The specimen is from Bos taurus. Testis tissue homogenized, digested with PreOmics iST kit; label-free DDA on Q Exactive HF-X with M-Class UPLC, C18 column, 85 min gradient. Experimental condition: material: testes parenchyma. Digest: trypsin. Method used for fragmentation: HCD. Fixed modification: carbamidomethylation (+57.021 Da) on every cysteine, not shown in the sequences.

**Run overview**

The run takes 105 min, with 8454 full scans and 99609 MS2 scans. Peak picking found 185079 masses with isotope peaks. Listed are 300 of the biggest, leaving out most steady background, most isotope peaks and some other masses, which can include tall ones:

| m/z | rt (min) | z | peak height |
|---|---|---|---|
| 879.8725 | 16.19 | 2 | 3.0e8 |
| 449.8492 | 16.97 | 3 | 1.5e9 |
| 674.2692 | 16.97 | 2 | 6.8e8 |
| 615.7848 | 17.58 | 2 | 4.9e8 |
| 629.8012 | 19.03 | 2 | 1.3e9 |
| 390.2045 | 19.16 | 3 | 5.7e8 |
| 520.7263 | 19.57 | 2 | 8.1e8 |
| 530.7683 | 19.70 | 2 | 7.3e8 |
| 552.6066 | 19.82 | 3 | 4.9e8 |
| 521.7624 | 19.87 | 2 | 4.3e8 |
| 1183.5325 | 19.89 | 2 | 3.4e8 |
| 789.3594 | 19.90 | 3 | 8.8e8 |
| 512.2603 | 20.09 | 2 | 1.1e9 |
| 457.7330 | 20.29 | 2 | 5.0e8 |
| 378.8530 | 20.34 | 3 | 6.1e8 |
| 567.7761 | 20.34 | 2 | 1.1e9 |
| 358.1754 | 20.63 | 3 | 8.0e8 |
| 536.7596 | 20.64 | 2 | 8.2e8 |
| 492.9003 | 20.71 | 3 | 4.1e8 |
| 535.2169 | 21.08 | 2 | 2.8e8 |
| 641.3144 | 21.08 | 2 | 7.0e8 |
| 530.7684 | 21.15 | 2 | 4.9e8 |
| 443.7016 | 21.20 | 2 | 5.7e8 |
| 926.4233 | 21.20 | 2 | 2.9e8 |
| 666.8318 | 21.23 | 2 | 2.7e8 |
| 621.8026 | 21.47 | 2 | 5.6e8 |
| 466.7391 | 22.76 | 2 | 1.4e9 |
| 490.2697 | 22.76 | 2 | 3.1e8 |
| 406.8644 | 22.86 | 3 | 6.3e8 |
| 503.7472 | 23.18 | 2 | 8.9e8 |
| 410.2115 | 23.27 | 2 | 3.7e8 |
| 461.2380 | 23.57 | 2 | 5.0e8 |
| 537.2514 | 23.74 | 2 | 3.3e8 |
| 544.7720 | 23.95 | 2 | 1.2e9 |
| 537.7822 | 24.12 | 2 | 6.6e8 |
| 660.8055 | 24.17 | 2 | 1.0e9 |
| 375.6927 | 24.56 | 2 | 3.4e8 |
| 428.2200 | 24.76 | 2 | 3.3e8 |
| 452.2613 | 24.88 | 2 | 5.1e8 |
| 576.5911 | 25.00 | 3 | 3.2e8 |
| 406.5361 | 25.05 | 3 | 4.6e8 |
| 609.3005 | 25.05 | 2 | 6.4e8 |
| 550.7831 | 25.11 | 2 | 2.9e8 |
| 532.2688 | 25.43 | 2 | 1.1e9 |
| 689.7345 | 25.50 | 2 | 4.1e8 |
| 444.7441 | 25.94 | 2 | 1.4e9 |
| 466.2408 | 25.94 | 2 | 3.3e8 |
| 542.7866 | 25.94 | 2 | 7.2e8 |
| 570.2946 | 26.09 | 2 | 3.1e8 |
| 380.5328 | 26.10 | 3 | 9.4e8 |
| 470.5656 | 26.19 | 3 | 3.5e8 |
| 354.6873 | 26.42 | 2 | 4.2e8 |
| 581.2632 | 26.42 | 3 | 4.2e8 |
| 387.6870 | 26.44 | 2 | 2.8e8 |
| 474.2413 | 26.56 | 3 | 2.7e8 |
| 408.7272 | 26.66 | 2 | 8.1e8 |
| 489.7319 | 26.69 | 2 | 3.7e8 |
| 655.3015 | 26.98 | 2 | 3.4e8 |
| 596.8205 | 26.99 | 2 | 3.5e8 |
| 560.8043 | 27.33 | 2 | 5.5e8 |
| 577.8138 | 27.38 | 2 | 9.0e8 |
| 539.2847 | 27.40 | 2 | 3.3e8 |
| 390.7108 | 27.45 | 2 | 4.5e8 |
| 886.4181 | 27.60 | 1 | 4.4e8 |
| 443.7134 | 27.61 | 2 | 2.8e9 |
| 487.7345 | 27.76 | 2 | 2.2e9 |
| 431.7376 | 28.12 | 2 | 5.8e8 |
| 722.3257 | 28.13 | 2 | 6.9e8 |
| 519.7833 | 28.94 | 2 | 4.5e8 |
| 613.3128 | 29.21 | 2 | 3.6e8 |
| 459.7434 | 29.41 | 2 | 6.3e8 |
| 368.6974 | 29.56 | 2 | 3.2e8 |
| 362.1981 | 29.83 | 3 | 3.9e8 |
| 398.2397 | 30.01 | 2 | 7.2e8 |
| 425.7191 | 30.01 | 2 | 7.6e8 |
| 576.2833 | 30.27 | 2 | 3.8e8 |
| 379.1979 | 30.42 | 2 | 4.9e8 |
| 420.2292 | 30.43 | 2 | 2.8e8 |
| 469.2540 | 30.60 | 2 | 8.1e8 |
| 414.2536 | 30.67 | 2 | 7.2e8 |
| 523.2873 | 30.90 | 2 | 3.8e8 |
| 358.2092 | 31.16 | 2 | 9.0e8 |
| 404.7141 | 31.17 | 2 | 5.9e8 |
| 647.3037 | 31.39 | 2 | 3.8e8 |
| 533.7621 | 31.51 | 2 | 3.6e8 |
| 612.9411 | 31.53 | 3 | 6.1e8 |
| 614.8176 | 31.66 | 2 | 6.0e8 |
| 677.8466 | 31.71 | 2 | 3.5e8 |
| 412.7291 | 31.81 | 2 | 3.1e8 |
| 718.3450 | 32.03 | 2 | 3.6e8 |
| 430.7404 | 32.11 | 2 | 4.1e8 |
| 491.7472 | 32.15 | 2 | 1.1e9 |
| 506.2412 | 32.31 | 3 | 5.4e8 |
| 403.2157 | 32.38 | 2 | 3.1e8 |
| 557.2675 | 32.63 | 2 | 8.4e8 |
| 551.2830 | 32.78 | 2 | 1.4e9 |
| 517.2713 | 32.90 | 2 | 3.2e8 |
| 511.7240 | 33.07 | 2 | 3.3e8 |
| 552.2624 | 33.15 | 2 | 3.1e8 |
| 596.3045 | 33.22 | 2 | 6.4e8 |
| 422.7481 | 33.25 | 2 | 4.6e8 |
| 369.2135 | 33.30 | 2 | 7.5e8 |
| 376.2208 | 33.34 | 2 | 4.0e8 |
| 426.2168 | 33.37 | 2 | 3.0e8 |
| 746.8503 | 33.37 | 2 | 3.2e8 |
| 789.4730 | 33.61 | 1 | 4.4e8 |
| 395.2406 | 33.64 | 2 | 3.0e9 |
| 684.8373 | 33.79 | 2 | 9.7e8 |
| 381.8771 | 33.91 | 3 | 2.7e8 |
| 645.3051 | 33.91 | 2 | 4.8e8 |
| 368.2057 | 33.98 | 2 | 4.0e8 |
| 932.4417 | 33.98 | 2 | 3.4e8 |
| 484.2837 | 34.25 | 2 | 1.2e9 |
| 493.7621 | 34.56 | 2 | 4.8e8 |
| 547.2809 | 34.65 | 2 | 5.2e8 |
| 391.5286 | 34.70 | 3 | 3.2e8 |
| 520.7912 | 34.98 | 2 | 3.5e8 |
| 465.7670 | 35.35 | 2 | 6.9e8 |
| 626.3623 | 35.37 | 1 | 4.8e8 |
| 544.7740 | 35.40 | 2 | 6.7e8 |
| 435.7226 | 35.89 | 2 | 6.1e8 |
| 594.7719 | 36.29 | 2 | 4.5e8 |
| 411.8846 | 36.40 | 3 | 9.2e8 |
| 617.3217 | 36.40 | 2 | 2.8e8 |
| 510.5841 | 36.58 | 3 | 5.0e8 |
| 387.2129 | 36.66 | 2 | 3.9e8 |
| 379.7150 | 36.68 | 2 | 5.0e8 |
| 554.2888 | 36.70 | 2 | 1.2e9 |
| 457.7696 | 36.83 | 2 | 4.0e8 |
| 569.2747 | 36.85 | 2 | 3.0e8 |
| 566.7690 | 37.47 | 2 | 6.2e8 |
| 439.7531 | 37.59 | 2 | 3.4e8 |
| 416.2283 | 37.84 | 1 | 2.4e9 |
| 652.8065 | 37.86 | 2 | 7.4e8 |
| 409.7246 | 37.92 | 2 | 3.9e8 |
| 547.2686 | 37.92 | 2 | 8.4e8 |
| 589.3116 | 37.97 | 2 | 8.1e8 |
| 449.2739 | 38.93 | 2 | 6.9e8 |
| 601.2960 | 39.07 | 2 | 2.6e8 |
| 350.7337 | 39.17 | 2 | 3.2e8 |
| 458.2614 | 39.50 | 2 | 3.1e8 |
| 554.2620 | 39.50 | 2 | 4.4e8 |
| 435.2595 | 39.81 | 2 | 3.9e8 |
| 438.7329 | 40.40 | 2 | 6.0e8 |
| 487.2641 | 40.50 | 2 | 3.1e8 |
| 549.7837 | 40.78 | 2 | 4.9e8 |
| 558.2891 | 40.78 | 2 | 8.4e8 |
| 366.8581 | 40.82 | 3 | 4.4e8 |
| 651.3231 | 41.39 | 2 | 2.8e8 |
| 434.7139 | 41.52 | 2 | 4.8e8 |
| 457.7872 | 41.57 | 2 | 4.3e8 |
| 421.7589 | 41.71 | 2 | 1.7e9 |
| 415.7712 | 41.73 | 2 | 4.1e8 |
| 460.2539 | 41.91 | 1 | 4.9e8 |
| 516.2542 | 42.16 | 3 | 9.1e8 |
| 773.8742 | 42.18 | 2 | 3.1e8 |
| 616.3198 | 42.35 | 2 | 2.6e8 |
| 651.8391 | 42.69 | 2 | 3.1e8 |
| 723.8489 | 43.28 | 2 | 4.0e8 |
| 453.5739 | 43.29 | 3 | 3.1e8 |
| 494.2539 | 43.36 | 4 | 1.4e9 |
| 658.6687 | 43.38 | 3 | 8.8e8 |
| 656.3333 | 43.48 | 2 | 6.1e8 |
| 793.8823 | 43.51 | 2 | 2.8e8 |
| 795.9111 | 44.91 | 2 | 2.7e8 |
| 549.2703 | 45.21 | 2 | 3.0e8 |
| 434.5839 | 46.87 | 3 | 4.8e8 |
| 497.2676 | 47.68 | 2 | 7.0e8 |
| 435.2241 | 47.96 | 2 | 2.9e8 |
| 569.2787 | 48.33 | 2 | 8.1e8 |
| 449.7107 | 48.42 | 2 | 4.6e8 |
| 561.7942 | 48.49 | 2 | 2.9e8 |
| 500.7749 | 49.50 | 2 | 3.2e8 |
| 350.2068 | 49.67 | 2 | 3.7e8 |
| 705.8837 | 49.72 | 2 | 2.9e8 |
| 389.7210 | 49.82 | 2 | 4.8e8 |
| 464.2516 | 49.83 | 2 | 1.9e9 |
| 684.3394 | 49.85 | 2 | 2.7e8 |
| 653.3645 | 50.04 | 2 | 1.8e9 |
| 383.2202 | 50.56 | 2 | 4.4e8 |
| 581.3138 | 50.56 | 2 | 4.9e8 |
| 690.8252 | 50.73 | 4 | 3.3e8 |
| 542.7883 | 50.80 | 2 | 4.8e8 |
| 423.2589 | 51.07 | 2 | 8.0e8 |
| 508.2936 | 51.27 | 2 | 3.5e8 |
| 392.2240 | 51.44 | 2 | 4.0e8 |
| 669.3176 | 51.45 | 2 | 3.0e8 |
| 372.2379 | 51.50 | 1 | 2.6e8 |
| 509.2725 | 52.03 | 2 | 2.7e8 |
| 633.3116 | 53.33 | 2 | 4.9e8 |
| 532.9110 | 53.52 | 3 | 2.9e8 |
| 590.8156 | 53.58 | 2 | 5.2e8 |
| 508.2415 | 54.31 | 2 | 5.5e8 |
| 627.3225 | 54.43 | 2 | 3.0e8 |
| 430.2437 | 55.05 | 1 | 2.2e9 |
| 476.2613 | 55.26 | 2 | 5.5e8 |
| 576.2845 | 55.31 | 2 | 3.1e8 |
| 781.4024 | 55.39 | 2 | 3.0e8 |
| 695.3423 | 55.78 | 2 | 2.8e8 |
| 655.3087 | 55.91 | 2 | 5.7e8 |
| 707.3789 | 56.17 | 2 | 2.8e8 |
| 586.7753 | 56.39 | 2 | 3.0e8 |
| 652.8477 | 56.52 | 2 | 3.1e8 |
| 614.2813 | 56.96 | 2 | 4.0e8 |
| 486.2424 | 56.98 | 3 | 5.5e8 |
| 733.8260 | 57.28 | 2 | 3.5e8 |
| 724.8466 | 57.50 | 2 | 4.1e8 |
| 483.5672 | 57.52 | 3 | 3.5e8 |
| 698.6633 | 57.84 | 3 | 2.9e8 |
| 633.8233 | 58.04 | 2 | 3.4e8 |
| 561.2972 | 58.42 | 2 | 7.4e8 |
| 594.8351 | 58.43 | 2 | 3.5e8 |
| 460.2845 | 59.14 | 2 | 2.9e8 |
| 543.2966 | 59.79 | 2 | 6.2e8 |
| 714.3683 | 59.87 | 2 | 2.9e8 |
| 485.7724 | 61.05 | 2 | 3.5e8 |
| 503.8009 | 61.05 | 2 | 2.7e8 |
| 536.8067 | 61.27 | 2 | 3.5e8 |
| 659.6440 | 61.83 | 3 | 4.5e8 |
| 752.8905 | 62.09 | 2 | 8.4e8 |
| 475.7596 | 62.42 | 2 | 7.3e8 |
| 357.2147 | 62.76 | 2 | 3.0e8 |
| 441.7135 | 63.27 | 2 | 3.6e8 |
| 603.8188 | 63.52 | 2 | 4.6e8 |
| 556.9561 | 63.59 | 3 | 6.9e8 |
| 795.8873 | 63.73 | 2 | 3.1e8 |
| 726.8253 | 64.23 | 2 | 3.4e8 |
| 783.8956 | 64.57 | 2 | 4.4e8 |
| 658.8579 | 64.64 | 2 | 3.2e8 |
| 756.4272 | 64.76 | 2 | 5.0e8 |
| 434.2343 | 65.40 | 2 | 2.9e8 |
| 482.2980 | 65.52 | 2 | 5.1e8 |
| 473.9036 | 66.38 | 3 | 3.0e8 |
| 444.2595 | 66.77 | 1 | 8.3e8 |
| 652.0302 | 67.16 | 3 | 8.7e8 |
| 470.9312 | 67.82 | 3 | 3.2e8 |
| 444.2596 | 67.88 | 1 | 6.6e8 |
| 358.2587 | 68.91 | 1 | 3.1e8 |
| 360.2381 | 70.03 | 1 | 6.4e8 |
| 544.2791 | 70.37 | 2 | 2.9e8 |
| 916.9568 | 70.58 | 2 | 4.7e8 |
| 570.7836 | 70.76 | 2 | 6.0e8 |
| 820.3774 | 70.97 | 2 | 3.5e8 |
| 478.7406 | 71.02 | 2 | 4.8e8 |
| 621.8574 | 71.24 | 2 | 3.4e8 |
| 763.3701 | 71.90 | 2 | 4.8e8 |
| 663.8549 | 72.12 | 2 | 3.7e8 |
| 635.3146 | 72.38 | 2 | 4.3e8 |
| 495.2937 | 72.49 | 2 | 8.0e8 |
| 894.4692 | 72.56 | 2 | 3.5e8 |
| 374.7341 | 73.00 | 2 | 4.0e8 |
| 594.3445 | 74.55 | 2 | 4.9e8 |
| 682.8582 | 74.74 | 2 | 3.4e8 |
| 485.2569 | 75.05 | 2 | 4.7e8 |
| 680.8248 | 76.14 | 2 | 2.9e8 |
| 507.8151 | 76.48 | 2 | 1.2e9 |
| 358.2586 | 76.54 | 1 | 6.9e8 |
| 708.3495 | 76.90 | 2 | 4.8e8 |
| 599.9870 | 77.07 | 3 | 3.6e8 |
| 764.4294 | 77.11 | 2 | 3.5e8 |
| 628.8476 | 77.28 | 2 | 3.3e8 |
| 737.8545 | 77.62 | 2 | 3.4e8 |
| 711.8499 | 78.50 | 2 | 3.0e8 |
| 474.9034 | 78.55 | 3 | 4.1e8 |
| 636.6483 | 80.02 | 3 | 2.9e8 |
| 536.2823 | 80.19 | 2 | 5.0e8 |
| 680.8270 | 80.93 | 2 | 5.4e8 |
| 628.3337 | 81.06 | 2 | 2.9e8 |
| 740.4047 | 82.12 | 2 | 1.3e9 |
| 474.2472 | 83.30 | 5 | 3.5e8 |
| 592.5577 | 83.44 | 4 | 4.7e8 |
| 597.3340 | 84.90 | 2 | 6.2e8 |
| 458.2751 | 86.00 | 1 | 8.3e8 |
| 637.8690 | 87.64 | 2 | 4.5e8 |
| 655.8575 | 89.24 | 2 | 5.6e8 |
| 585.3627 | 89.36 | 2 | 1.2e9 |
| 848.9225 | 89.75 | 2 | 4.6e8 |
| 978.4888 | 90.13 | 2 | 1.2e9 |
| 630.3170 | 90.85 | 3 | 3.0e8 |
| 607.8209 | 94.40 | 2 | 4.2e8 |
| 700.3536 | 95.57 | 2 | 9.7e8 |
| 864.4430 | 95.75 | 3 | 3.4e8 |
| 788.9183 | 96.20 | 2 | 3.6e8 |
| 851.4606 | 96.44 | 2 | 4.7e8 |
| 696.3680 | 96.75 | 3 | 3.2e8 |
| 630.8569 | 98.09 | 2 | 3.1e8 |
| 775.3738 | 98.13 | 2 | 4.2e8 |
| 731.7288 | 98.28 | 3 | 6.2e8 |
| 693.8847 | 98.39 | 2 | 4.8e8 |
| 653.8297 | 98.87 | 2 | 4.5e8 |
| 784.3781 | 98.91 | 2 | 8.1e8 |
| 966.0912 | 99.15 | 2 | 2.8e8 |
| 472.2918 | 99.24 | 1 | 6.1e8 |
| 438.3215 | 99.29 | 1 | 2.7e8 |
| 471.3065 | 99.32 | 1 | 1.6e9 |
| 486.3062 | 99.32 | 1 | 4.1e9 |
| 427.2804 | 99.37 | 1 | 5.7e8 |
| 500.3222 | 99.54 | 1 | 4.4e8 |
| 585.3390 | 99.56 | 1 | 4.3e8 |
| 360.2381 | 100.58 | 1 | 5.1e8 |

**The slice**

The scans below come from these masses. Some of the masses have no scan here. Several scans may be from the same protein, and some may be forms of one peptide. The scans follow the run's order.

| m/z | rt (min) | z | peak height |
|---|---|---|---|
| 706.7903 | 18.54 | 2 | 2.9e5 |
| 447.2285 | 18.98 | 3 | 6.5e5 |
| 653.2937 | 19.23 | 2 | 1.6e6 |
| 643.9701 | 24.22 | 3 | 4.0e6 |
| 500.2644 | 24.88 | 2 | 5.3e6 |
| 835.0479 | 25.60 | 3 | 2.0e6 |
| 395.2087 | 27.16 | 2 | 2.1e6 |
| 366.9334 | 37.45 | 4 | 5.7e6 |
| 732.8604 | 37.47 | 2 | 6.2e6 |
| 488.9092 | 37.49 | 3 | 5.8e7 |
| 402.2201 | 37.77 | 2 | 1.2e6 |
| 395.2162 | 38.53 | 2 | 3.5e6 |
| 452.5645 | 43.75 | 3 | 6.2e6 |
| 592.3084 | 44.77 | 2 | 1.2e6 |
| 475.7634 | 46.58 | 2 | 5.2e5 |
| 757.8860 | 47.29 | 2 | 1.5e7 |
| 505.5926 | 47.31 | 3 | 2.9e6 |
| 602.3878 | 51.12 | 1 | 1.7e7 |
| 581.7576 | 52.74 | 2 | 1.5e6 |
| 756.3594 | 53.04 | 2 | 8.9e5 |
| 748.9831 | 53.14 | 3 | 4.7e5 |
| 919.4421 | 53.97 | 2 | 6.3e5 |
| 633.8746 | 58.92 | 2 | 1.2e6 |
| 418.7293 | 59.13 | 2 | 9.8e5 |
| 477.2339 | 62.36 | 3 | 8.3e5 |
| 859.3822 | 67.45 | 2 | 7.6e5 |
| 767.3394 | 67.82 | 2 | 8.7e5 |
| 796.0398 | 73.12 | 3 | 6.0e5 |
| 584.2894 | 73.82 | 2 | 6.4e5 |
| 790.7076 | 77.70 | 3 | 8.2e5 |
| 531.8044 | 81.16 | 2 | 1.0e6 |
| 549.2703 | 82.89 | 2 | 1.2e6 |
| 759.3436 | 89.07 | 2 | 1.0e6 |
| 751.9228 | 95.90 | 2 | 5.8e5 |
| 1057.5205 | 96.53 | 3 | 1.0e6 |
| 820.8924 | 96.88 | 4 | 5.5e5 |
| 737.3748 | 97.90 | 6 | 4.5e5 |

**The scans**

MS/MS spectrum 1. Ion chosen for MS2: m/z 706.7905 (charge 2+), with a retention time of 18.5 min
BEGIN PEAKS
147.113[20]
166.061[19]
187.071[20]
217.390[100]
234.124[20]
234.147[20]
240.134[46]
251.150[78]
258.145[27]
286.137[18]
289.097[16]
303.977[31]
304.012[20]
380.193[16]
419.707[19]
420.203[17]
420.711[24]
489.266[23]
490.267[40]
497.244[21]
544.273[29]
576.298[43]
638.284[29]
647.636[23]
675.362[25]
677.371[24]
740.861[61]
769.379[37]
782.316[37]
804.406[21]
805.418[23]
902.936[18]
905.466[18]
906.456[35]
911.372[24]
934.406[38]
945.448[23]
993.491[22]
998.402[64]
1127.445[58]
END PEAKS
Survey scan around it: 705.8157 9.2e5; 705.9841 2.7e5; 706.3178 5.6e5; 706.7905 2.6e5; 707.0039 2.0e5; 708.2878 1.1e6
Assignment: EGVESEEM(+15.99)TEEK [99%]
Assigned peaks: 998.402 y8 | 1127.445 y9 | 934.406 y8-CH4SO | 782.316 y6 | 258.145 a3 | 911.372 y7 | 147.113 y1 | 187.071 b2 | 286.137 b3

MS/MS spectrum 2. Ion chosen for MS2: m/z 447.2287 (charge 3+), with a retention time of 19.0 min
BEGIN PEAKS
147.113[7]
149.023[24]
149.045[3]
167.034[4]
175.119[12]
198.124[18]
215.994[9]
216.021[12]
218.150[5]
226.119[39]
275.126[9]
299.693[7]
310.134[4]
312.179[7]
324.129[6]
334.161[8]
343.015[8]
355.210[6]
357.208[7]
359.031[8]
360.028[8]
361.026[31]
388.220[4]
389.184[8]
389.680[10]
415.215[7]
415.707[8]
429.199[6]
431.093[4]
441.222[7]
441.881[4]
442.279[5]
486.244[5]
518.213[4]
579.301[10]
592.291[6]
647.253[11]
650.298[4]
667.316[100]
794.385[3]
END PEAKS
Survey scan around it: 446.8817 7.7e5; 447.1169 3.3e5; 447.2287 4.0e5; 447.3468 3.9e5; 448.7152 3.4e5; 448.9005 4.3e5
Assignment: RPDEEDRPLGR [90%]
Assigned peaks: 175.119 y1 | 357.208 y6++ | 299.693 y5++ | 441.222 parent-H2O+++ | 592.291 y10++ | 486.244 y8++ | 442.279 y4

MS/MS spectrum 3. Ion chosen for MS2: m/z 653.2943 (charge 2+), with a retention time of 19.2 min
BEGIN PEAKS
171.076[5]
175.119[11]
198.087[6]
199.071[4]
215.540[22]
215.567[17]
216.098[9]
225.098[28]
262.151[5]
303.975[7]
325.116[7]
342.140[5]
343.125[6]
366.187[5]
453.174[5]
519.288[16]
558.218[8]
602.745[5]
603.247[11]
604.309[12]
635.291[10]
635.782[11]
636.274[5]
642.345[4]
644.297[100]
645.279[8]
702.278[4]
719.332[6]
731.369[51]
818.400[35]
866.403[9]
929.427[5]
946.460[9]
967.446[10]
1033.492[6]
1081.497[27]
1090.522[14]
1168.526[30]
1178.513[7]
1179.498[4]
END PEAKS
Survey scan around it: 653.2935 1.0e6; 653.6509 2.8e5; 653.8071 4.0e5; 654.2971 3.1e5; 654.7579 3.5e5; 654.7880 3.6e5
Assignment: HSNTFDQTAER [99%]
Assigned peaks: 644.297 parent-H2O++ | 1168.526 y10 | 225.098 b2 | 1081.497 y9 | 604.309 y5 | 175.119 y1 | 967.446 y8 | 866.403 y7 | 216.098 internal NT | 198.087 internal NT-H2O | 719.332 y6 | 702.278 b6

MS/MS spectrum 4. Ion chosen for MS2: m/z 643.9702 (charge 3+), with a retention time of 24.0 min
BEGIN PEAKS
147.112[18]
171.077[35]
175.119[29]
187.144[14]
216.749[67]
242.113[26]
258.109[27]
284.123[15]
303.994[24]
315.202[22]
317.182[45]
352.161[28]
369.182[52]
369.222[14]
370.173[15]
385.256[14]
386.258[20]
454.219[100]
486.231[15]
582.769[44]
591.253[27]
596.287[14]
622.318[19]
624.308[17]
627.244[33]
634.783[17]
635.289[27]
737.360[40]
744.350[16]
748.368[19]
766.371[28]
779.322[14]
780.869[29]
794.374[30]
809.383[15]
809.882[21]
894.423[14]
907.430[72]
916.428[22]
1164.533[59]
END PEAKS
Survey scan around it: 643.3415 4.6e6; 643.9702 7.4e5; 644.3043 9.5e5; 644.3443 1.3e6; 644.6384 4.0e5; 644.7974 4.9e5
Assignment: SGPAGPEGLP(+15.99)GSP(+15.99)GP(+15.99)P(+15.99)GHP(+15.99)GK [70%]; alternatively none of these [30%]
Assigned peaks: 454.219 y9++ | 907.430 y9 | 1164.533 y12 | 369.182 y7++ | 317.182 y3 | 582.769 y12++ | 737.360 y7 | 171.077 internal P(+15.99)G | 794.374 y8 | 780.869 y16++ | 352.161 b5-H2O | 766.371 b9 | 635.289 b8-H2O | 258.109 internal P(+15.99)GS | 591.253 internal P(+15.99)GP(+15.99)P(+15.99)GH | 242.113 b3 | 809.882 y17++ iso1 | 748.368 b9-H2O | 147.112 y1 | 624.308 y6 | 284.123 internal GPE | 809.383 y17++ | 370.173 b5

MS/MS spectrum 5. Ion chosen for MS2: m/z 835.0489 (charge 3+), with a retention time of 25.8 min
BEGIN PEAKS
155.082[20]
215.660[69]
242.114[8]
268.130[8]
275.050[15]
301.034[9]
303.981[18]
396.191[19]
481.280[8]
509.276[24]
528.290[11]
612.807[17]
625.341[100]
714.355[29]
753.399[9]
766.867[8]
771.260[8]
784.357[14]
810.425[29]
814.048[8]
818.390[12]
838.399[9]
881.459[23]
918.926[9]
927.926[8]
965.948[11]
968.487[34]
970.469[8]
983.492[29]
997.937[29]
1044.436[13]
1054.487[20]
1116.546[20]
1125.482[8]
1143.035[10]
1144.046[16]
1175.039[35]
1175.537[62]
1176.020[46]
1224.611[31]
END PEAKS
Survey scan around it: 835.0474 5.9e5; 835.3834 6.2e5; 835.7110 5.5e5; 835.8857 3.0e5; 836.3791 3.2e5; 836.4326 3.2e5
Assignment: GPP(+15.99)GAIGDM(+15.99)GSP(+15.99)GHP(+15.99)GAP(+15.99)GVP(+15.99)GQP(+15.99)GAR [40%]; alternatively none of these [60%]
Assigned peaks: 1175.537 y25++ iso1 | 1175.039 y25++ | 1224.611 y13 | 714.355 y7 | 997.937 y21++ | 983.492 y10 | 509.276 b6 | 155.082 b2 | 1054.487 y22++ | 396.191 b5 | 612.807 y13++ | 965.948 y21-CH4SO++ | 1143.035 y25-CH4SO++ | 838.399 y18++ | 268.130 b3 | 242.114 internal P(+15.99)GA | 481.280 a6

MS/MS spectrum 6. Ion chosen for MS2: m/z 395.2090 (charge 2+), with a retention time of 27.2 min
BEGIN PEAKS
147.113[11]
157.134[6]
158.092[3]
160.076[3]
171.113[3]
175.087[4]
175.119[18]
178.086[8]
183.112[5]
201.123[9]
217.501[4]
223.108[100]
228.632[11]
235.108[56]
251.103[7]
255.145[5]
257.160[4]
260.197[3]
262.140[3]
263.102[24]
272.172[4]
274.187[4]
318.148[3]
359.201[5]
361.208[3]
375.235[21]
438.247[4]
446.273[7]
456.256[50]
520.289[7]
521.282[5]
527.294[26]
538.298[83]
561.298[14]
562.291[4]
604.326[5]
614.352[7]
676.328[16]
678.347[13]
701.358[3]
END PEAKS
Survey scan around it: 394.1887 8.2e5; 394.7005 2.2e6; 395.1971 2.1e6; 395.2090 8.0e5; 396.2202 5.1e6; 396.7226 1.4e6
Assignment: LDDSALR [90%]
Assigned peaks: 175.119 y1 | 676.328 y6 | 561.298 y5 | 201.123 a2 | 446.273 y4 | 158.092 y1-NH3

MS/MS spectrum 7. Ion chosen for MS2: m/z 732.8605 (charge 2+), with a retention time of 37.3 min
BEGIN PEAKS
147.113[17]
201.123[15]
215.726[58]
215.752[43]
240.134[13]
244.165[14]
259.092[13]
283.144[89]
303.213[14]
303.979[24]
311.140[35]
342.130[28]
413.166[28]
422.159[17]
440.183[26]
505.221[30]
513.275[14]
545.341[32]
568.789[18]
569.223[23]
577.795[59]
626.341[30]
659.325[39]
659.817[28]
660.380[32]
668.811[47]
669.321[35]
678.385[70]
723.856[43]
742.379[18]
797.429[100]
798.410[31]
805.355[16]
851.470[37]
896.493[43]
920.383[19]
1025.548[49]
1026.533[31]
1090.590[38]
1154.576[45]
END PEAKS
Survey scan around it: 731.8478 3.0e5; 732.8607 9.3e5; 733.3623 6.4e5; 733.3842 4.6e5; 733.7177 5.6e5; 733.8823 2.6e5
Assignment: FYEEVHDLERK [99%]
Assigned peaks: 797.429 y6 | 283.144 a2 | 577.795 y9++ | 1025.548 y8 | 1154.576 y9 | 896.493 y7 | 723.856 parent-H2O++ | 659.325 y10++ | 311.140 b2 | 545.341 y4 | 660.380 y5 | 659.817 b10++ | 440.183 b3 | 569.223 b4 | 920.383 b7 | 568.789 y9-H2O++ | 422.159 internal YEE | 147.113 y1 | 805.355 b6 | 513.275 y8++ | 303.213 y2 | 259.092 internal EE

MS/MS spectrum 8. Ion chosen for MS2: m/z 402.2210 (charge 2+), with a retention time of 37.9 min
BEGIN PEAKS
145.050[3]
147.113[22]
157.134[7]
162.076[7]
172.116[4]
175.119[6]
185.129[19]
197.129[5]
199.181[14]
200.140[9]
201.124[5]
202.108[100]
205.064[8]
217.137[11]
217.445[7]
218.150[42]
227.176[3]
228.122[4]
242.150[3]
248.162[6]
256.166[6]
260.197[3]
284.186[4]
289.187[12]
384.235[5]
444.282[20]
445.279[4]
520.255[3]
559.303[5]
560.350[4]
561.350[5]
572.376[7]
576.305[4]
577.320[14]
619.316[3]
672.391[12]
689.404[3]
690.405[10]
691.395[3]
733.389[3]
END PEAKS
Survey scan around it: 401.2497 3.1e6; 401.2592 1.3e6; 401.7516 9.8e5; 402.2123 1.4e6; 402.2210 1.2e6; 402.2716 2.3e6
Assignment: MLDPSIK [99%]
Assigned peaks: 147.113 y1 | 444.282 y4 | 672.391 y6 | 217.137 a2 | 559.303 y5 | 260.197 y2

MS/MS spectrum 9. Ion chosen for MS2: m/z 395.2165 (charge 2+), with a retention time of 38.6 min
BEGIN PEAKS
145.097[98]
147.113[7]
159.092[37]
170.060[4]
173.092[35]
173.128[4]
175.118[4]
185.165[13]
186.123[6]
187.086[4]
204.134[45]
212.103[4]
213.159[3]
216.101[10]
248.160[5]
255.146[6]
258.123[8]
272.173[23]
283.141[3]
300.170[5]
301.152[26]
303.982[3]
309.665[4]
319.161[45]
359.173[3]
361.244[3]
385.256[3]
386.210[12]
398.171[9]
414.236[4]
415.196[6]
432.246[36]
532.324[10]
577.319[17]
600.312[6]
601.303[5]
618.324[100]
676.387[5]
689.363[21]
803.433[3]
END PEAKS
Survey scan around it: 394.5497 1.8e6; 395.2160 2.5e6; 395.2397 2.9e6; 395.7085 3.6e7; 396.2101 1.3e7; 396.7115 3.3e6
Assignment: no confident match

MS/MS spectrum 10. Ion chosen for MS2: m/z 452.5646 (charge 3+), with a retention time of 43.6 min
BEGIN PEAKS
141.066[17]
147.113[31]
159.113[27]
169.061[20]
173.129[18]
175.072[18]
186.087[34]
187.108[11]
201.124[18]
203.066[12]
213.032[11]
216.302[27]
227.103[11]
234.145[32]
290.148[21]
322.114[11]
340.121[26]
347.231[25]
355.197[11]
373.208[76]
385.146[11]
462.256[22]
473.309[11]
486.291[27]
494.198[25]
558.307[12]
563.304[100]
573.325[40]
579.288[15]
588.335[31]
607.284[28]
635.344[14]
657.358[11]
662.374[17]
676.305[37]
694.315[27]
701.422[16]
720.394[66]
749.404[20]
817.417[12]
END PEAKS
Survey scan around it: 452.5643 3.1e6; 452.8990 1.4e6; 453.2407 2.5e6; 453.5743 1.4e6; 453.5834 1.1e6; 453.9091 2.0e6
Assignment: SDHPGISVTDLSK [99%]
Assigned peaks: 563.304 y5 | 676.305 b7-H2O | 234.145 y2 | 147.113 y1 | 607.284 b6 | 159.113 internal SV-CO | 694.315 b7 | 494.198 b5 | 347.231 y3 | 462.256 y4 | 749.404 y7 | 201.124 internal IS | 175.072 a2 | 173.129 internal IS-CO | 662.374 y6 | 579.288 a6 | 203.066 b2 | 322.114 b3-H2O | 355.197 internal PGIS | 187.108 internal SV

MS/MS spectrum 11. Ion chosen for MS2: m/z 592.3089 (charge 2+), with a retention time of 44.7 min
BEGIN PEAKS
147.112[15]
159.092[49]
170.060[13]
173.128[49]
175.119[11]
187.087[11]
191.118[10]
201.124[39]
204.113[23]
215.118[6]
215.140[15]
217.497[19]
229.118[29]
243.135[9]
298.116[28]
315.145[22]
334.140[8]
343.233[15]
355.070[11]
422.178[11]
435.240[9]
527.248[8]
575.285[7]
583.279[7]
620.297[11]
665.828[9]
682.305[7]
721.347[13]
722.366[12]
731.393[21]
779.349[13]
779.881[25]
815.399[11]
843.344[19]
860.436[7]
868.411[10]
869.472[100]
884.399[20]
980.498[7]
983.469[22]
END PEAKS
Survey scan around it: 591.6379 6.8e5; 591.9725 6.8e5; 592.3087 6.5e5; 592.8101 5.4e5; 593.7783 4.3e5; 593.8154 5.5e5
Assignment: WQPNVSEPVK [90%]
Assigned peaks: 869.472 y8 | 159.092 imm. W | 298.116 b2-NH3 | 315.145 b2 | 343.233 y3 | 147.112 y1 | 435.240 y8++ | 527.248 internal PNVSE | 980.498 y9-NH3

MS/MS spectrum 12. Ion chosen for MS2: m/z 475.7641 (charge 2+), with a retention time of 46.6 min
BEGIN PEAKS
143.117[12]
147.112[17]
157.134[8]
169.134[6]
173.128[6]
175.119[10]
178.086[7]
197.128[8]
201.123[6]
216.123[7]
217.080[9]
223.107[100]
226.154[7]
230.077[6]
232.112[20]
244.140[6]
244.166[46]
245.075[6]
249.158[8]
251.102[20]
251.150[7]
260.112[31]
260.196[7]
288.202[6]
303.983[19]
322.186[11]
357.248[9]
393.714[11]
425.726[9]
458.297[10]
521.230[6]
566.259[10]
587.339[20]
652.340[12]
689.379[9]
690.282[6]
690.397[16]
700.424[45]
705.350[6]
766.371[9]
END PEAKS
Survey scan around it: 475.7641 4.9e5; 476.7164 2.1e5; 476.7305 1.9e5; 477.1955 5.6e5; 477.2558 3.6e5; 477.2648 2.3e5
Assignment: SYIETLPK [99%]
Assigned peaks: 223.107 a2 | 244.166 y2 | 700.424 y6 | 251.102 b2 | 587.339 y5 | 147.112 y1 | 458.297 y4 | 357.248 y3 | 226.154 y2-H2O

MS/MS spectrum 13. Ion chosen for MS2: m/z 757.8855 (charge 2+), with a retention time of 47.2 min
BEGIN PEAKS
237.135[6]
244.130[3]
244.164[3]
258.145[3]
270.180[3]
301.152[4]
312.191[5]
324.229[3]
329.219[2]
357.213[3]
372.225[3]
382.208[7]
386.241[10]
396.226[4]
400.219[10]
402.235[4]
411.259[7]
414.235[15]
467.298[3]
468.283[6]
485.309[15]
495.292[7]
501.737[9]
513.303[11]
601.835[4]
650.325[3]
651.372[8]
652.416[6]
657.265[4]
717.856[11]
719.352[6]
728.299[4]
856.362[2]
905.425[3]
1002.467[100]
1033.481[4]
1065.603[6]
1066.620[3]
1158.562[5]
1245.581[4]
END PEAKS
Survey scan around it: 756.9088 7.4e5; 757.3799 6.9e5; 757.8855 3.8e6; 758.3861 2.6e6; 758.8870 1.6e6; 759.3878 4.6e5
Assignment: VGLSGVPADACAAAQK [90%]
Assigned peaks: 1002.467 y10 | 414.235 b5 | 485.309 a6 | 513.303 b6 | 400.219 y4-NH3 | 386.241 a5 | 501.737 y10++ | 495.292 b6-H2O | 719.352 y7 | 1158.562 y12 | 1245.581 y13 | 396.226 b5-H2O | 258.145 y2-NH3 | 244.130 internal SGV | 270.180 b3 | 357.213 b4 | 329.219 a4

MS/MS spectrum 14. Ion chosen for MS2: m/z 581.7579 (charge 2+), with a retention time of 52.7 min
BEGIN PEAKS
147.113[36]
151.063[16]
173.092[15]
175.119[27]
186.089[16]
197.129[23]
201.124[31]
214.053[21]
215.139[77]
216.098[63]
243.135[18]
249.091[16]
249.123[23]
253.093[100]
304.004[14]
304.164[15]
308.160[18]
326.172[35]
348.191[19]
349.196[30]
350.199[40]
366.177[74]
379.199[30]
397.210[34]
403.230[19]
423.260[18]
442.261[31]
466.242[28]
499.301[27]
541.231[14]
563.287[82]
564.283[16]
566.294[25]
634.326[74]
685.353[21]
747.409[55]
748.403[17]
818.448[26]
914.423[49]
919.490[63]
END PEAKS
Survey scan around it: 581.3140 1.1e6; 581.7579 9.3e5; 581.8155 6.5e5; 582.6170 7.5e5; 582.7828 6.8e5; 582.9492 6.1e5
Assignment: TM(+15.99)NDFDYLK [90%]
Assigned peaks: 914.423 y7 | 147.113 y1 | 685.353 y5 | 423.260 y3 | 249.091 b2
Another precursor seems to contribute: EITALAPSTMK, charge 2, m/z 581.31; its peaks: 243.135 b2 | 379.199 y3 | 563.287 y5 | 634.326 y6 | 747.409 y7 | 818.448 y8 | 919.490 y9

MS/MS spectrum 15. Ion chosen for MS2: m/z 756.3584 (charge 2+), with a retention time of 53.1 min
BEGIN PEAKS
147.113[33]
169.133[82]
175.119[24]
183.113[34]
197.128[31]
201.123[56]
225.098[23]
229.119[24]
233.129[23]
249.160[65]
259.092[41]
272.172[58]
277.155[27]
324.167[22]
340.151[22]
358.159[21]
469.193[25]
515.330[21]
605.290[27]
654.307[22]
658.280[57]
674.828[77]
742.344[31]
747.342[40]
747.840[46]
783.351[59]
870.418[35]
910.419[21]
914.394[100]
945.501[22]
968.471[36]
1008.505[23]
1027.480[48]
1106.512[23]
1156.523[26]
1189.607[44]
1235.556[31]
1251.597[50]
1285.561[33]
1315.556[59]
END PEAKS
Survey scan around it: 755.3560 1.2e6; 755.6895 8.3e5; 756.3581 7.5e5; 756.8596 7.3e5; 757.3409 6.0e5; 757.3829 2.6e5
Assignment: YPGGESYQDLVQR [90%]
Assigned peaks: 674.828 y12++ | 1251.597 y11 | 747.840 parent-NH3++ | 175.119 y1 | 1008.505 y8 | 233.129 a2 | 515.330 y4
Another precursor seems to contribute: EVEELMEDTQYK, charge 2, m/z 757.34; its peaks: 147.113 y1 | 229.119 b2 | 358.159 b3 | 654.307 y5 | 783.351 y6 | 914.394 y7 | 1027.480 y8 | 1156.523 y9 | 1285.561 y10

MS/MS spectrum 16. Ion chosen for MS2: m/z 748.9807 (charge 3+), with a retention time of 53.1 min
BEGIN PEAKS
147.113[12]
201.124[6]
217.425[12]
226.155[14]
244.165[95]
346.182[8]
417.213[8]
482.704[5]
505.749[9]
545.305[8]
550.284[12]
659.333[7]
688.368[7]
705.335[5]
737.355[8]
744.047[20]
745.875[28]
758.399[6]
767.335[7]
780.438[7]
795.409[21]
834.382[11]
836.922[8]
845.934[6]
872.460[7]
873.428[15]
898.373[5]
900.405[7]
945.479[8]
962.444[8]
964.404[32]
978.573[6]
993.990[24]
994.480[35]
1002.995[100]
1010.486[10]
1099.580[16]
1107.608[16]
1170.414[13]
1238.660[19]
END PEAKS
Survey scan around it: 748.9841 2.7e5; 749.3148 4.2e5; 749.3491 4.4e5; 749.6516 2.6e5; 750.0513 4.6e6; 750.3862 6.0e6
Assignment: DEENHEESEALQEDMLGNR [90%]
Assigned peaks: 1170.414 b10 | 834.382 y7 | 962.444 y8 | 346.182 y3 | 705.335 y6

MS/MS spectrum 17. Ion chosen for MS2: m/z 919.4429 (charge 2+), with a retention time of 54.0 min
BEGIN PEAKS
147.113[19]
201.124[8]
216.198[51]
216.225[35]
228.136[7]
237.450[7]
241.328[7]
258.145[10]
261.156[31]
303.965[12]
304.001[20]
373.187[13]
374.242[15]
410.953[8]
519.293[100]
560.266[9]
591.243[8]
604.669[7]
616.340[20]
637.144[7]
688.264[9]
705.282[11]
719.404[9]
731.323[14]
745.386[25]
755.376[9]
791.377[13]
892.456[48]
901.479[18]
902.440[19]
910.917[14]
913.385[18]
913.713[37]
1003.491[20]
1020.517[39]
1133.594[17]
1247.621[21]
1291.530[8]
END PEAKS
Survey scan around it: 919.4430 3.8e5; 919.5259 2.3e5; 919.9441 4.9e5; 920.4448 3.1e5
Assignment: ISENM(+15.99)NLQFENQLNK [99%]
Assigned peaks: 892.456 y7 | 1020.517 y8 | 261.156 y2 | 745.386 y6 | 1247.621 y10 | 616.340 y5 | 1003.491 y8-NH3 | 147.113 y1 | 1133.594 y9 | 374.242 y3 | 910.917 parent-NH3++ | 705.282 b6 | 688.264 b6-NH3 | 201.124 b2 | 591.243 b5 | 228.136 internal NL

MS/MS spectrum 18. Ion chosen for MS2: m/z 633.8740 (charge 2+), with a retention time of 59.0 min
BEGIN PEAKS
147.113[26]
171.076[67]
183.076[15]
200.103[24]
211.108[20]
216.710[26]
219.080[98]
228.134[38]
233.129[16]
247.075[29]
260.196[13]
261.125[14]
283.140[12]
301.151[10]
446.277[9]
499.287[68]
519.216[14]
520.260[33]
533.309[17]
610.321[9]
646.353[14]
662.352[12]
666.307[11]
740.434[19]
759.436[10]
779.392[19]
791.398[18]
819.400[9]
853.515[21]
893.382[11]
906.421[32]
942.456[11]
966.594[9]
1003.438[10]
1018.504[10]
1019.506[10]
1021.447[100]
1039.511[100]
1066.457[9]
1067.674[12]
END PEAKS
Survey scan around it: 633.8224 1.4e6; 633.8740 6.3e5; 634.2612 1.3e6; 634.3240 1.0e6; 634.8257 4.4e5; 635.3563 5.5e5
Assignment: AQTLILQPPTGK [99%]
Assigned peaks: 499.287 y5 | 147.113 y1 | 200.103 b2 | 853.515 y8 | 740.434 y7 | 183.076 b2-NH3 | 283.140 b3-H2O | 301.151 b3 | 610.321 y6-NH3 | 966.594 y9
Another precursor seems to contribute: DMDDEESWIK, charge 2, m/z 634.26; its peaks: 247.075 b2 | 260.196 y2 | 446.277 y3 | 533.309 y4 | 662.352 y5 | 791.398 y6 | 906.421 y7 | 1021.447 y8

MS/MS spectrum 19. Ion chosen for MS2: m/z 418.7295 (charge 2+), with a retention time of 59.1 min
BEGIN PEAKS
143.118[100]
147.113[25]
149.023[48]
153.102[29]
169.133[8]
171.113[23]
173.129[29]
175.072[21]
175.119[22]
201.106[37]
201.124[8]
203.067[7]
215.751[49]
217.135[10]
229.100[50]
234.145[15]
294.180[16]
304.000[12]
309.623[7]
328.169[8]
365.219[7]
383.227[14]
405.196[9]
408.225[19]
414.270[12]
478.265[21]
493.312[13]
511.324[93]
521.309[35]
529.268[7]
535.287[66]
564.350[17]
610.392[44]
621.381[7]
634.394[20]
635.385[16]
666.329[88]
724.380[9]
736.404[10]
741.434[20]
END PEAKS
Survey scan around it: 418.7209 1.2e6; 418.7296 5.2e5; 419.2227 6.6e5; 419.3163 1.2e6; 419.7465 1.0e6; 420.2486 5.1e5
Assignment: DSLINFK [90%]
Assigned peaks: 521.309 y4 | 147.113 y1 | 175.072 a2 | 634.394 y5 | 408.225 y3 | 294.180 y2 | 203.067 b2

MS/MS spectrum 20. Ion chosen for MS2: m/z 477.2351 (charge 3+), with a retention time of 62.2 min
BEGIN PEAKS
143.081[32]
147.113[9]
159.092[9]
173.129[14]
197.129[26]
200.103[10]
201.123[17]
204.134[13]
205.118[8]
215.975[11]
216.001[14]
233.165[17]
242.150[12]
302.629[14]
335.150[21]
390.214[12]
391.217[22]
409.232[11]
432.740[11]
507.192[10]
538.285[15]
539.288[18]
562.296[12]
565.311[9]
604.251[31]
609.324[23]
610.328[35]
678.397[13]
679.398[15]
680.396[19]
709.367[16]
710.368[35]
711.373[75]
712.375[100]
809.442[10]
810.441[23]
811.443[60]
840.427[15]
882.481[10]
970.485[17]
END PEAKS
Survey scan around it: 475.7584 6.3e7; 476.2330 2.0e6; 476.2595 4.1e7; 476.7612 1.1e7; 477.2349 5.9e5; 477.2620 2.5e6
Assignment: ELSIHFVPGDCR [90%]
Assigned peaks: 604.251 y5 | 335.150 y2 | 709.367 b6-H2O | 302.629 y5++ | 562.296 b5-H2O | 507.192 y4

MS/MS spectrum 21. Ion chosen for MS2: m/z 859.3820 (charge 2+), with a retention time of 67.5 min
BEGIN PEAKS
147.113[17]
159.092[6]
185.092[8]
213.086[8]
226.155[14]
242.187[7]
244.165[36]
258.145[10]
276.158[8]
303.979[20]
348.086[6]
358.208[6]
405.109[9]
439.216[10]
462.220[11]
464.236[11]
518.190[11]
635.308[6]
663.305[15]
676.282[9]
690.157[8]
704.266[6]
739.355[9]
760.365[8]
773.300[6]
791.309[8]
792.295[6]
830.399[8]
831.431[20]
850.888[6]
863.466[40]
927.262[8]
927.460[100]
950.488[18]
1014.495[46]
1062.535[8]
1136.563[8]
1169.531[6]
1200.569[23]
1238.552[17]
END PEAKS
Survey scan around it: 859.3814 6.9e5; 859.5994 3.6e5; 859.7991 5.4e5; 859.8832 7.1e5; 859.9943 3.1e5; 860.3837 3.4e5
Assignment: no reliable match

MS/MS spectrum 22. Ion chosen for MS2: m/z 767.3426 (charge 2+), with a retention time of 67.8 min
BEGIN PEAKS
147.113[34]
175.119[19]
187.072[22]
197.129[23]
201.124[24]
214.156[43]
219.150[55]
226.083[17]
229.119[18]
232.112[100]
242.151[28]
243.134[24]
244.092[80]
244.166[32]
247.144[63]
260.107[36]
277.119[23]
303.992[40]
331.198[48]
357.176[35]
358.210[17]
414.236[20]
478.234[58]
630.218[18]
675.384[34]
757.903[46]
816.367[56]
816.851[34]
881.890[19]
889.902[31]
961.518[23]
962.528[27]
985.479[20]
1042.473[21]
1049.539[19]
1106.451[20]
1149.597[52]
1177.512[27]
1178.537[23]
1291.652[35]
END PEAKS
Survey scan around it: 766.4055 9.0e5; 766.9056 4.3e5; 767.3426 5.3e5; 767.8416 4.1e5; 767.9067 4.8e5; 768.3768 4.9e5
Assignment: DQLAADM(+15.99)YNFMAK [60%]; alternatively DQLAADMYNFM(+15.99)AK [30%]
Assigned peaks (first sequence): 244.092 b2 | 357.176 b3 | 147.113 y1 | 1177.512 y10 | 201.124 y2-NH3 | 1106.451 y9 | 226.083 b2-H2O

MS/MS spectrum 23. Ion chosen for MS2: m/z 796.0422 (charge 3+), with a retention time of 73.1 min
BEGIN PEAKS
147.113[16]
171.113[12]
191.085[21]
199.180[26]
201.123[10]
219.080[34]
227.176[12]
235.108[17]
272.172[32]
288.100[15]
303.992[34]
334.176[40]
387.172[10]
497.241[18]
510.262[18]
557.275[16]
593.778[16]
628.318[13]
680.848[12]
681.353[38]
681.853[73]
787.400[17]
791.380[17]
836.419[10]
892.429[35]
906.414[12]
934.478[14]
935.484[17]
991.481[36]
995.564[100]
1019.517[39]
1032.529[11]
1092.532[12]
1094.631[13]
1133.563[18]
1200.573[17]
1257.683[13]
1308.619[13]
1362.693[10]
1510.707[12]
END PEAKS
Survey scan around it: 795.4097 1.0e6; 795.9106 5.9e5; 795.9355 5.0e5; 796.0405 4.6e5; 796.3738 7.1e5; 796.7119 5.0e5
Assignment: M(+15.99)ASVGLSDVAMDTTVTYATSHGR [90%]
Assigned peaks: 892.429 y8 | 219.080 b2 | 191.085 a2 | 791.380 y7 | 557.275 y5 | 288.100 b3-H2O | 1308.619 y12 | 628.318 y6 | 1510.707 y14 | 906.414 y17++ | 1092.532 y10 | 387.172 b4-H2O

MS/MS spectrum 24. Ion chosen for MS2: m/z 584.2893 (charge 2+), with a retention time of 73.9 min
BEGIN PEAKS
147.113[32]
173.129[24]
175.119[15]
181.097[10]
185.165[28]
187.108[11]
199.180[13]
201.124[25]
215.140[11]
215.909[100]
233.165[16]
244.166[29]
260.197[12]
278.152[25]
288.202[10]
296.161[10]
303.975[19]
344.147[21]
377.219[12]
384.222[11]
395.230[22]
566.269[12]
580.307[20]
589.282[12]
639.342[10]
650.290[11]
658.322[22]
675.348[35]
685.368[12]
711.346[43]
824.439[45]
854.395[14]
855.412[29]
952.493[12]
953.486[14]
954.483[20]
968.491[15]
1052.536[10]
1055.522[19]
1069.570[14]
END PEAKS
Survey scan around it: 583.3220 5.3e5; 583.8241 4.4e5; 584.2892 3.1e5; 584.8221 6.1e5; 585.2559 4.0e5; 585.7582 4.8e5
Assignment: DDIIMYEIR [99%]
Assigned peaks: 824.439 y6 | 711.346 y5 | 344.147 b3 | 580.307 y4 | 175.119 y1 | 288.202 y2 | 1052.536 y8

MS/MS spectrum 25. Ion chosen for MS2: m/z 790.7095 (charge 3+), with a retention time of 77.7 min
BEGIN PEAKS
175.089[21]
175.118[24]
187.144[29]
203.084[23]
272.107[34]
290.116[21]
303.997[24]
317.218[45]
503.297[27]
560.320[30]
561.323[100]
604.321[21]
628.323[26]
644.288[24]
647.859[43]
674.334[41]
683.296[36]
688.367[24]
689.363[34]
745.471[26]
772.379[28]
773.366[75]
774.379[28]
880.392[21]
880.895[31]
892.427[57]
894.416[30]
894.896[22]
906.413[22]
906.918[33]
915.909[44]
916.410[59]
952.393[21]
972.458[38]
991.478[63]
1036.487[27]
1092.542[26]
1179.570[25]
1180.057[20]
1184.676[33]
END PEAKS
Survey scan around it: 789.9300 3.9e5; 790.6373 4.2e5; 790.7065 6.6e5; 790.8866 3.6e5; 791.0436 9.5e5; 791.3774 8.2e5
Relative to scan 23, this peptide measures about 16.00 Da lighter. Recurring here: scan 23's y6, y8, y10 and y17++. Shifted by that mass: scan 23's b2 to 203.084.
Assignment: MASVGLSDVAMDTTVTYATSHGR [90%]
Assigned peaks: 773.366 y7-H2O | 991.478 y9 | 892.427 y8 | 272.107 b3-H2O | 906.918 y17++ iso1 | 628.323 y6 | 1092.542 y10 | 175.118 y1 | 203.084 b2 | 906.413 y17++ | 175.089 a2 | 290.116 b3

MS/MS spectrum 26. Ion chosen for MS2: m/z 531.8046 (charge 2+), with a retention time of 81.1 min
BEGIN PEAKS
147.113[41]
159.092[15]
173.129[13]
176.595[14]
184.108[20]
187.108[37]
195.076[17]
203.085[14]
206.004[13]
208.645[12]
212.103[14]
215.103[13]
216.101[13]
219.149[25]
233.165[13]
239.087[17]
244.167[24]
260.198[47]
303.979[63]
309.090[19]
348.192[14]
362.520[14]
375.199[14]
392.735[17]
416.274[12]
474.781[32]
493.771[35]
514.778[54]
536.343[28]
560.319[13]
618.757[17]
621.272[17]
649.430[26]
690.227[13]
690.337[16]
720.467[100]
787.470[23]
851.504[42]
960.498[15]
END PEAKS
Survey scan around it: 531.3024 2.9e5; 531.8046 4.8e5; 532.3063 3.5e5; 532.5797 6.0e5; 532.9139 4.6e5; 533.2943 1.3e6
Assignment: NPMALYILK [99%]
Assigned peaks: 720.467 y6 | 260.198 y2 | 851.504 y7 | 147.113 y1 | 474.781 y8++ | 536.343 y4 | 649.430 y5 | 184.108 a2 | 195.076 b2-NH3 | 203.085 internal MA | 212.103 b2 | 348.192 internal ALY

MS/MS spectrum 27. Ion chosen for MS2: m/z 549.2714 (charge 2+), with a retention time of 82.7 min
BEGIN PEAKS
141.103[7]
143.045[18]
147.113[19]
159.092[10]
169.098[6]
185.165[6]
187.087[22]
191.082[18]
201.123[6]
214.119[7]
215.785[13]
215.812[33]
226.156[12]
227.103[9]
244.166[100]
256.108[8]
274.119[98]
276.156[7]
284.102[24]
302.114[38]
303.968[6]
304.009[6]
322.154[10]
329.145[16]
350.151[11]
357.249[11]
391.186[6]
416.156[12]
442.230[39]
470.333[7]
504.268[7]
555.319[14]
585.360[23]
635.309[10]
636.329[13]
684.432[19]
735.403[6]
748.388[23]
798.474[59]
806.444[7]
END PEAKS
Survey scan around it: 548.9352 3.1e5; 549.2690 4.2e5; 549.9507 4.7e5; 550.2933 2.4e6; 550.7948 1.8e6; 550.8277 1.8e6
Assignment: YWLMLDEK [90%]
Assigned peaks: 748.388 y6 | 147.113 y1 | 350.151 b2 | 159.092 imm. W | 635.309 y5 | 322.154 a2 | 504.268 y4 | 276.156 y2 | 391.186 y3

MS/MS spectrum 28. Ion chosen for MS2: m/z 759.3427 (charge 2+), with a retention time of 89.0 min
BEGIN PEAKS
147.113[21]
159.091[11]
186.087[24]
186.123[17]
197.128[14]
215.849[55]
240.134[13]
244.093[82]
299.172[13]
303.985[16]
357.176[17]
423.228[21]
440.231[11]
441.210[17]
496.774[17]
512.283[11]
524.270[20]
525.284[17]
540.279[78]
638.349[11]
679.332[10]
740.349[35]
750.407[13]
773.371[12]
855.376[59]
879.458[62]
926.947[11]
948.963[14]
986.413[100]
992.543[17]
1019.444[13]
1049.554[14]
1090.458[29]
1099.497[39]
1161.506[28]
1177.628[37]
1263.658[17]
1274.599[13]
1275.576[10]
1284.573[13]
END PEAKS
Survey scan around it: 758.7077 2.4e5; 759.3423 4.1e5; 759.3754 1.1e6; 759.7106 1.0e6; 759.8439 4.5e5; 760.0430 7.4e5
Assignment: DQLAADMYNFMAK [99%]
Assigned peaks: 244.093 b2 | 1090.458 y9 | 1161.506 y10 | 147.113 y1 | 357.176 b3 | 1019.444 y8 | 1274.599 y11 | 773.371 y6

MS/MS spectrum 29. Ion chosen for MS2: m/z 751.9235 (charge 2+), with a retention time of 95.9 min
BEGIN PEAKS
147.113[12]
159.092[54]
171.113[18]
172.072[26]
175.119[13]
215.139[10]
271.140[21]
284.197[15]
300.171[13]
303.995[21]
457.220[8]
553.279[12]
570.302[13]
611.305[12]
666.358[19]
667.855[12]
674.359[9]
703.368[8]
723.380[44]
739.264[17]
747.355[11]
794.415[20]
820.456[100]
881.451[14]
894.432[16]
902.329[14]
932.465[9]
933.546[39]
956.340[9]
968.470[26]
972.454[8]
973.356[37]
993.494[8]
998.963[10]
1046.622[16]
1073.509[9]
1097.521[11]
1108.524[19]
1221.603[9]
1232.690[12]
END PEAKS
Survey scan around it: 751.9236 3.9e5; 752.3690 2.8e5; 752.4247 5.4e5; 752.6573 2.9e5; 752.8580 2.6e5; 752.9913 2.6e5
Assignment: GNVWLIPAQTYLK [99%]
Assigned peaks: 820.456 y7 | 159.092 imm. W | 933.546 y8 | 172.072 b2 | 271.140 b3 | 666.358 b6-NH3 | 1046.622 y9 | 570.302 b5 | 300.171 internal WL | 1232.690 y10 | 147.113 y1 | 553.279 b5-NH3 | 457.220 b4

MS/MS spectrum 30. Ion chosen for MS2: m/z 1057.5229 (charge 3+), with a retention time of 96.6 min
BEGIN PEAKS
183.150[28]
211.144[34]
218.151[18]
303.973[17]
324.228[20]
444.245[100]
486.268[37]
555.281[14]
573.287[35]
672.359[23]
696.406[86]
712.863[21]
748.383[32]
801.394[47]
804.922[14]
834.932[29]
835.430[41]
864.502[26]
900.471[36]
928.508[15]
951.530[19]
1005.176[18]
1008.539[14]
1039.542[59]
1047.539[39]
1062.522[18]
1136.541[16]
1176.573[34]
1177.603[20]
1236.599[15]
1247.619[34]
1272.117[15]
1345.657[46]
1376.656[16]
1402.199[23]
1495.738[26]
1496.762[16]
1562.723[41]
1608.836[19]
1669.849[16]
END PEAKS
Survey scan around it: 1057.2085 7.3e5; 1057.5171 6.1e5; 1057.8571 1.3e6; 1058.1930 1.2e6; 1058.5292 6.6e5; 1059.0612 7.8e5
Assignment: RSLEPLPASGPDFGALGEEAEFVEVEPEAK [99%]
Assigned peaks: 444.245 y4 | 696.406 b6 | 801.394 y7 | 1562.723 y14 | 1047.539 y9 | 486.268 b4 | 900.471 y8 | 573.287 y5 | 211.144 internal PL | 1247.619 y11 | 1176.573 y10 | 748.383 b15++ | 183.150 internal PL-CO | 864.502 b8 | 1495.738 b15 | 672.359 y6 | 712.863 b14++ | 951.530 b9 | 1608.836 b16 | 218.151 y2 | 1062.522 b21++ | 1376.656 y12 | 804.922 b16++ | 1008.539 b10 | 555.281 y5-H2O

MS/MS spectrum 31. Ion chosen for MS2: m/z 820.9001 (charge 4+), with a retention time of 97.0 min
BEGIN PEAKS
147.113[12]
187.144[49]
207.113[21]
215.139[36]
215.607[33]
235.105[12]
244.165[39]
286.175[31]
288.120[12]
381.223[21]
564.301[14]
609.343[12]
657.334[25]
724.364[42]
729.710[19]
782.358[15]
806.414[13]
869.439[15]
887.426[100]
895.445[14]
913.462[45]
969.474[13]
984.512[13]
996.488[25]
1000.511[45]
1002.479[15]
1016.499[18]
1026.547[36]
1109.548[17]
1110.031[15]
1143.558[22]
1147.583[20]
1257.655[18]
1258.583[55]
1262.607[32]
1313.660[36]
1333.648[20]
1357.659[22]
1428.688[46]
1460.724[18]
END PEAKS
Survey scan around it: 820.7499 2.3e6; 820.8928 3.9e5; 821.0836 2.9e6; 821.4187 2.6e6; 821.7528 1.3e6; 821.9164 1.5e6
Assignment: no confident match
A peptide near this m/z would explain some peaks: KIEIGDGAELTADFLYDEVHPK, charge 3, m/z 820.75; its peaks: 147.113 y1 | 244.165 y2 | 381.223 y3 | 724.364 y6 | 887.426 y7 | 913.462 b9 | 1000.511 y8 | 1026.547 b10 | 1147.583 y9 | 1262.607 y10 | 1313.660 b13 | 1333.648 y11 | 1460.724 b14

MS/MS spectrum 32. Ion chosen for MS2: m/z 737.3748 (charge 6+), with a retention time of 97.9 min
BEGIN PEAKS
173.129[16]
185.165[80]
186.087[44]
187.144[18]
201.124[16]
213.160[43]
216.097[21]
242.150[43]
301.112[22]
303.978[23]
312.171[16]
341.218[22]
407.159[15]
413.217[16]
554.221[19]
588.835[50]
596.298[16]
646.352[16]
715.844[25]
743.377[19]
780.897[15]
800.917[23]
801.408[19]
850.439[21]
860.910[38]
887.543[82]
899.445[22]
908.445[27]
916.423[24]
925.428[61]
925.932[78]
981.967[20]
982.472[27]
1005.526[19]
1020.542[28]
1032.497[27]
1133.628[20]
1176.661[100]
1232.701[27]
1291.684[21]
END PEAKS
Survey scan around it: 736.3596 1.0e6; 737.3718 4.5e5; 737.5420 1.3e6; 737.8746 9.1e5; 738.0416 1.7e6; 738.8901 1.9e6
Assignment: LVSQGLEALHSEHQAVLQSLSQTIECLQQGGHEEGLVHEK [90%]
Assigned peaks: 185.165 a2 | 925.932 y16++ iso1 | 925.428 y16++ | 213.160 b2 | 860.910 y15++ | 982.472 y17++ iso1 | 1032.497 y18++ | 715.844 y13-NH3++ | 916.423 y16-H2O++ | 800.917 b15++ | 341.218 internal VLQ | 850.439 b16++ | 981.967 y17++ | 1005.526 b19-H2O++ | 413.217 y3 | 596.298 y11++ | 780.897 y14++

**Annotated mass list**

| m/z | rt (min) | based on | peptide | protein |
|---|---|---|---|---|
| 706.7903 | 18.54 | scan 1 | EGVESEEM(+15.99)TEEK | ANK3 |
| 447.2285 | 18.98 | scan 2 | RPDEEDRPLGR | JSRP1 |
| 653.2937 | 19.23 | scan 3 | HSNTFDQTAER | TSC22D2 |
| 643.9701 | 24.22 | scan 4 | SGPAGPEGLP(+15.99)GSP(+15.99)GP(+15.99)P(+15.99)GHP(+15.99)GK (uncertain) | COL4A3, if the peptide is right |
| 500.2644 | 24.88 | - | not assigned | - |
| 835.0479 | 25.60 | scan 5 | GPP(+15.99)GAIGDM(+15.99)GSP(+15.99)GHP(+15.99)GAP(+15.99)GVP(+15.99)GQP(+15.99)GAR (only a guess) | COL4A3, if the peptide is right |
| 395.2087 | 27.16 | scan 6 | LDDSALR | CUL7 |
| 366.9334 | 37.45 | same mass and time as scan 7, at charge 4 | FYEEVHDLERK | NAP1L4 (or a close relative) |
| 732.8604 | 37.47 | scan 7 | FYEEVHDLERK | NAP1L4 (or a close relative) |
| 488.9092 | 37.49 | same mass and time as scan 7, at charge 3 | FYEEVHDLERK | NAP1L4 (or a close relative) |
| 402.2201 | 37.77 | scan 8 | MLDPSIK | MAT2B |
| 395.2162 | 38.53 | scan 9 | not assigned | - |
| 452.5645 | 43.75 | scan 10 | SDHPGISVTDLSK | SSRP1 |
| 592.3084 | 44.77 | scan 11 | WQPNVSEPVK | GLYR1 |
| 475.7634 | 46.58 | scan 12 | SYIETLPK | NAP1L4 |
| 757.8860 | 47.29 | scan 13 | VGLSGVPADACAAAQK | CMAS |
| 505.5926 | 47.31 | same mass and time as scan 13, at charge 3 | VGLSGVPADACAAAQK | CMAS |
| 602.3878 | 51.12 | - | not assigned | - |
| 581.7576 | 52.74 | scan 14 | TM(+15.99)NDFDYLK | AKT3 |
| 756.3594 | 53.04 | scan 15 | YPGGESYQDLVQR | PFKFB2 |
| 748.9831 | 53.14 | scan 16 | DEENHEESEALQEDMLGNR | CCAR1 |
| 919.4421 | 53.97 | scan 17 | ISENM(+15.99)NLQFENQLNK | CCAR1 |
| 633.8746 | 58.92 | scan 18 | AQTLILQPPTGK | ATP13A1 |
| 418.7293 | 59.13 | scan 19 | DSLINFK | TBC1D9B |
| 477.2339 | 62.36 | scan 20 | ELSIHFVPGDCR | MAT2B |
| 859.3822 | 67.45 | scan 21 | not assigned | - |
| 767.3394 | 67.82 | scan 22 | DQLAADM(+15.99)YNFMAK (site uncertain) | ARHGAP17 |
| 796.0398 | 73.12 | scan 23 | M(+15.99)ASVGLSDVAMDTTVTYATSHGR | HSPG2 |
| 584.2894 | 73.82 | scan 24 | DDIIMYEIR | SAMM50 |
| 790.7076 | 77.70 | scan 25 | MASVGLSDVAMDTTVTYATSHGR | HSPG2 |
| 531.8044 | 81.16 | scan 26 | NPMALYILK | HEPACAM |
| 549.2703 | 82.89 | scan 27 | YWLMLDEK | PTGES2 |
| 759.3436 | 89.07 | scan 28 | DQLAADMYNFMAK | ARHGAP17 |
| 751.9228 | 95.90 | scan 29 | GNVWLIPAQTYLK | CUL7 |
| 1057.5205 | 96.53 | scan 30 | RSLEPLPASGPDFGALGEEAEFVEVEPEAK | SAMM50 |
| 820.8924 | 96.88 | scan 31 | not assigned | - |
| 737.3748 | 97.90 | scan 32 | LVSQGLEALHSEHQAVLQSLSQTIECLQQGGHEEGLVHEK | KLC4 |

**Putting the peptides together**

- Scans 6 and 29: 2 peptides of Cullin 7 (CUL7, E1BK00). These scans cover residues 551-557 and 1542-1554 of its 1701 residues.
- Scans 7 and 12: 2 peptides of Nucleosome assembly protein 1-like 4 (NAP1L4, Q2TA40). These scans cover residues 54-61 and 84-94 of its 386 residues. 1 of the peptides could also come from a close relative.
- Scans 8 and 20: 2 peptides of Methionine adenosyltransferase 2 subunit beta (MAT2B, Q29RI9). These scans cover residues 7-18 and 239-245 of its 334 residues.
- Scans 16 and 17: 2 peptides of Cell division cycle and apoptosis regulator protein 1 (CCAR1, Q17R04). These scans cover residues 984-1002 and 1098-1112 of its 1149 residues.
- Scans 24 and 30: 2 peptides of Sorting and assembly machinery component 50 homolog (SAMM50, Q2HJ55). These scans cover residues 7-36 and 60-68 of its 469 residues.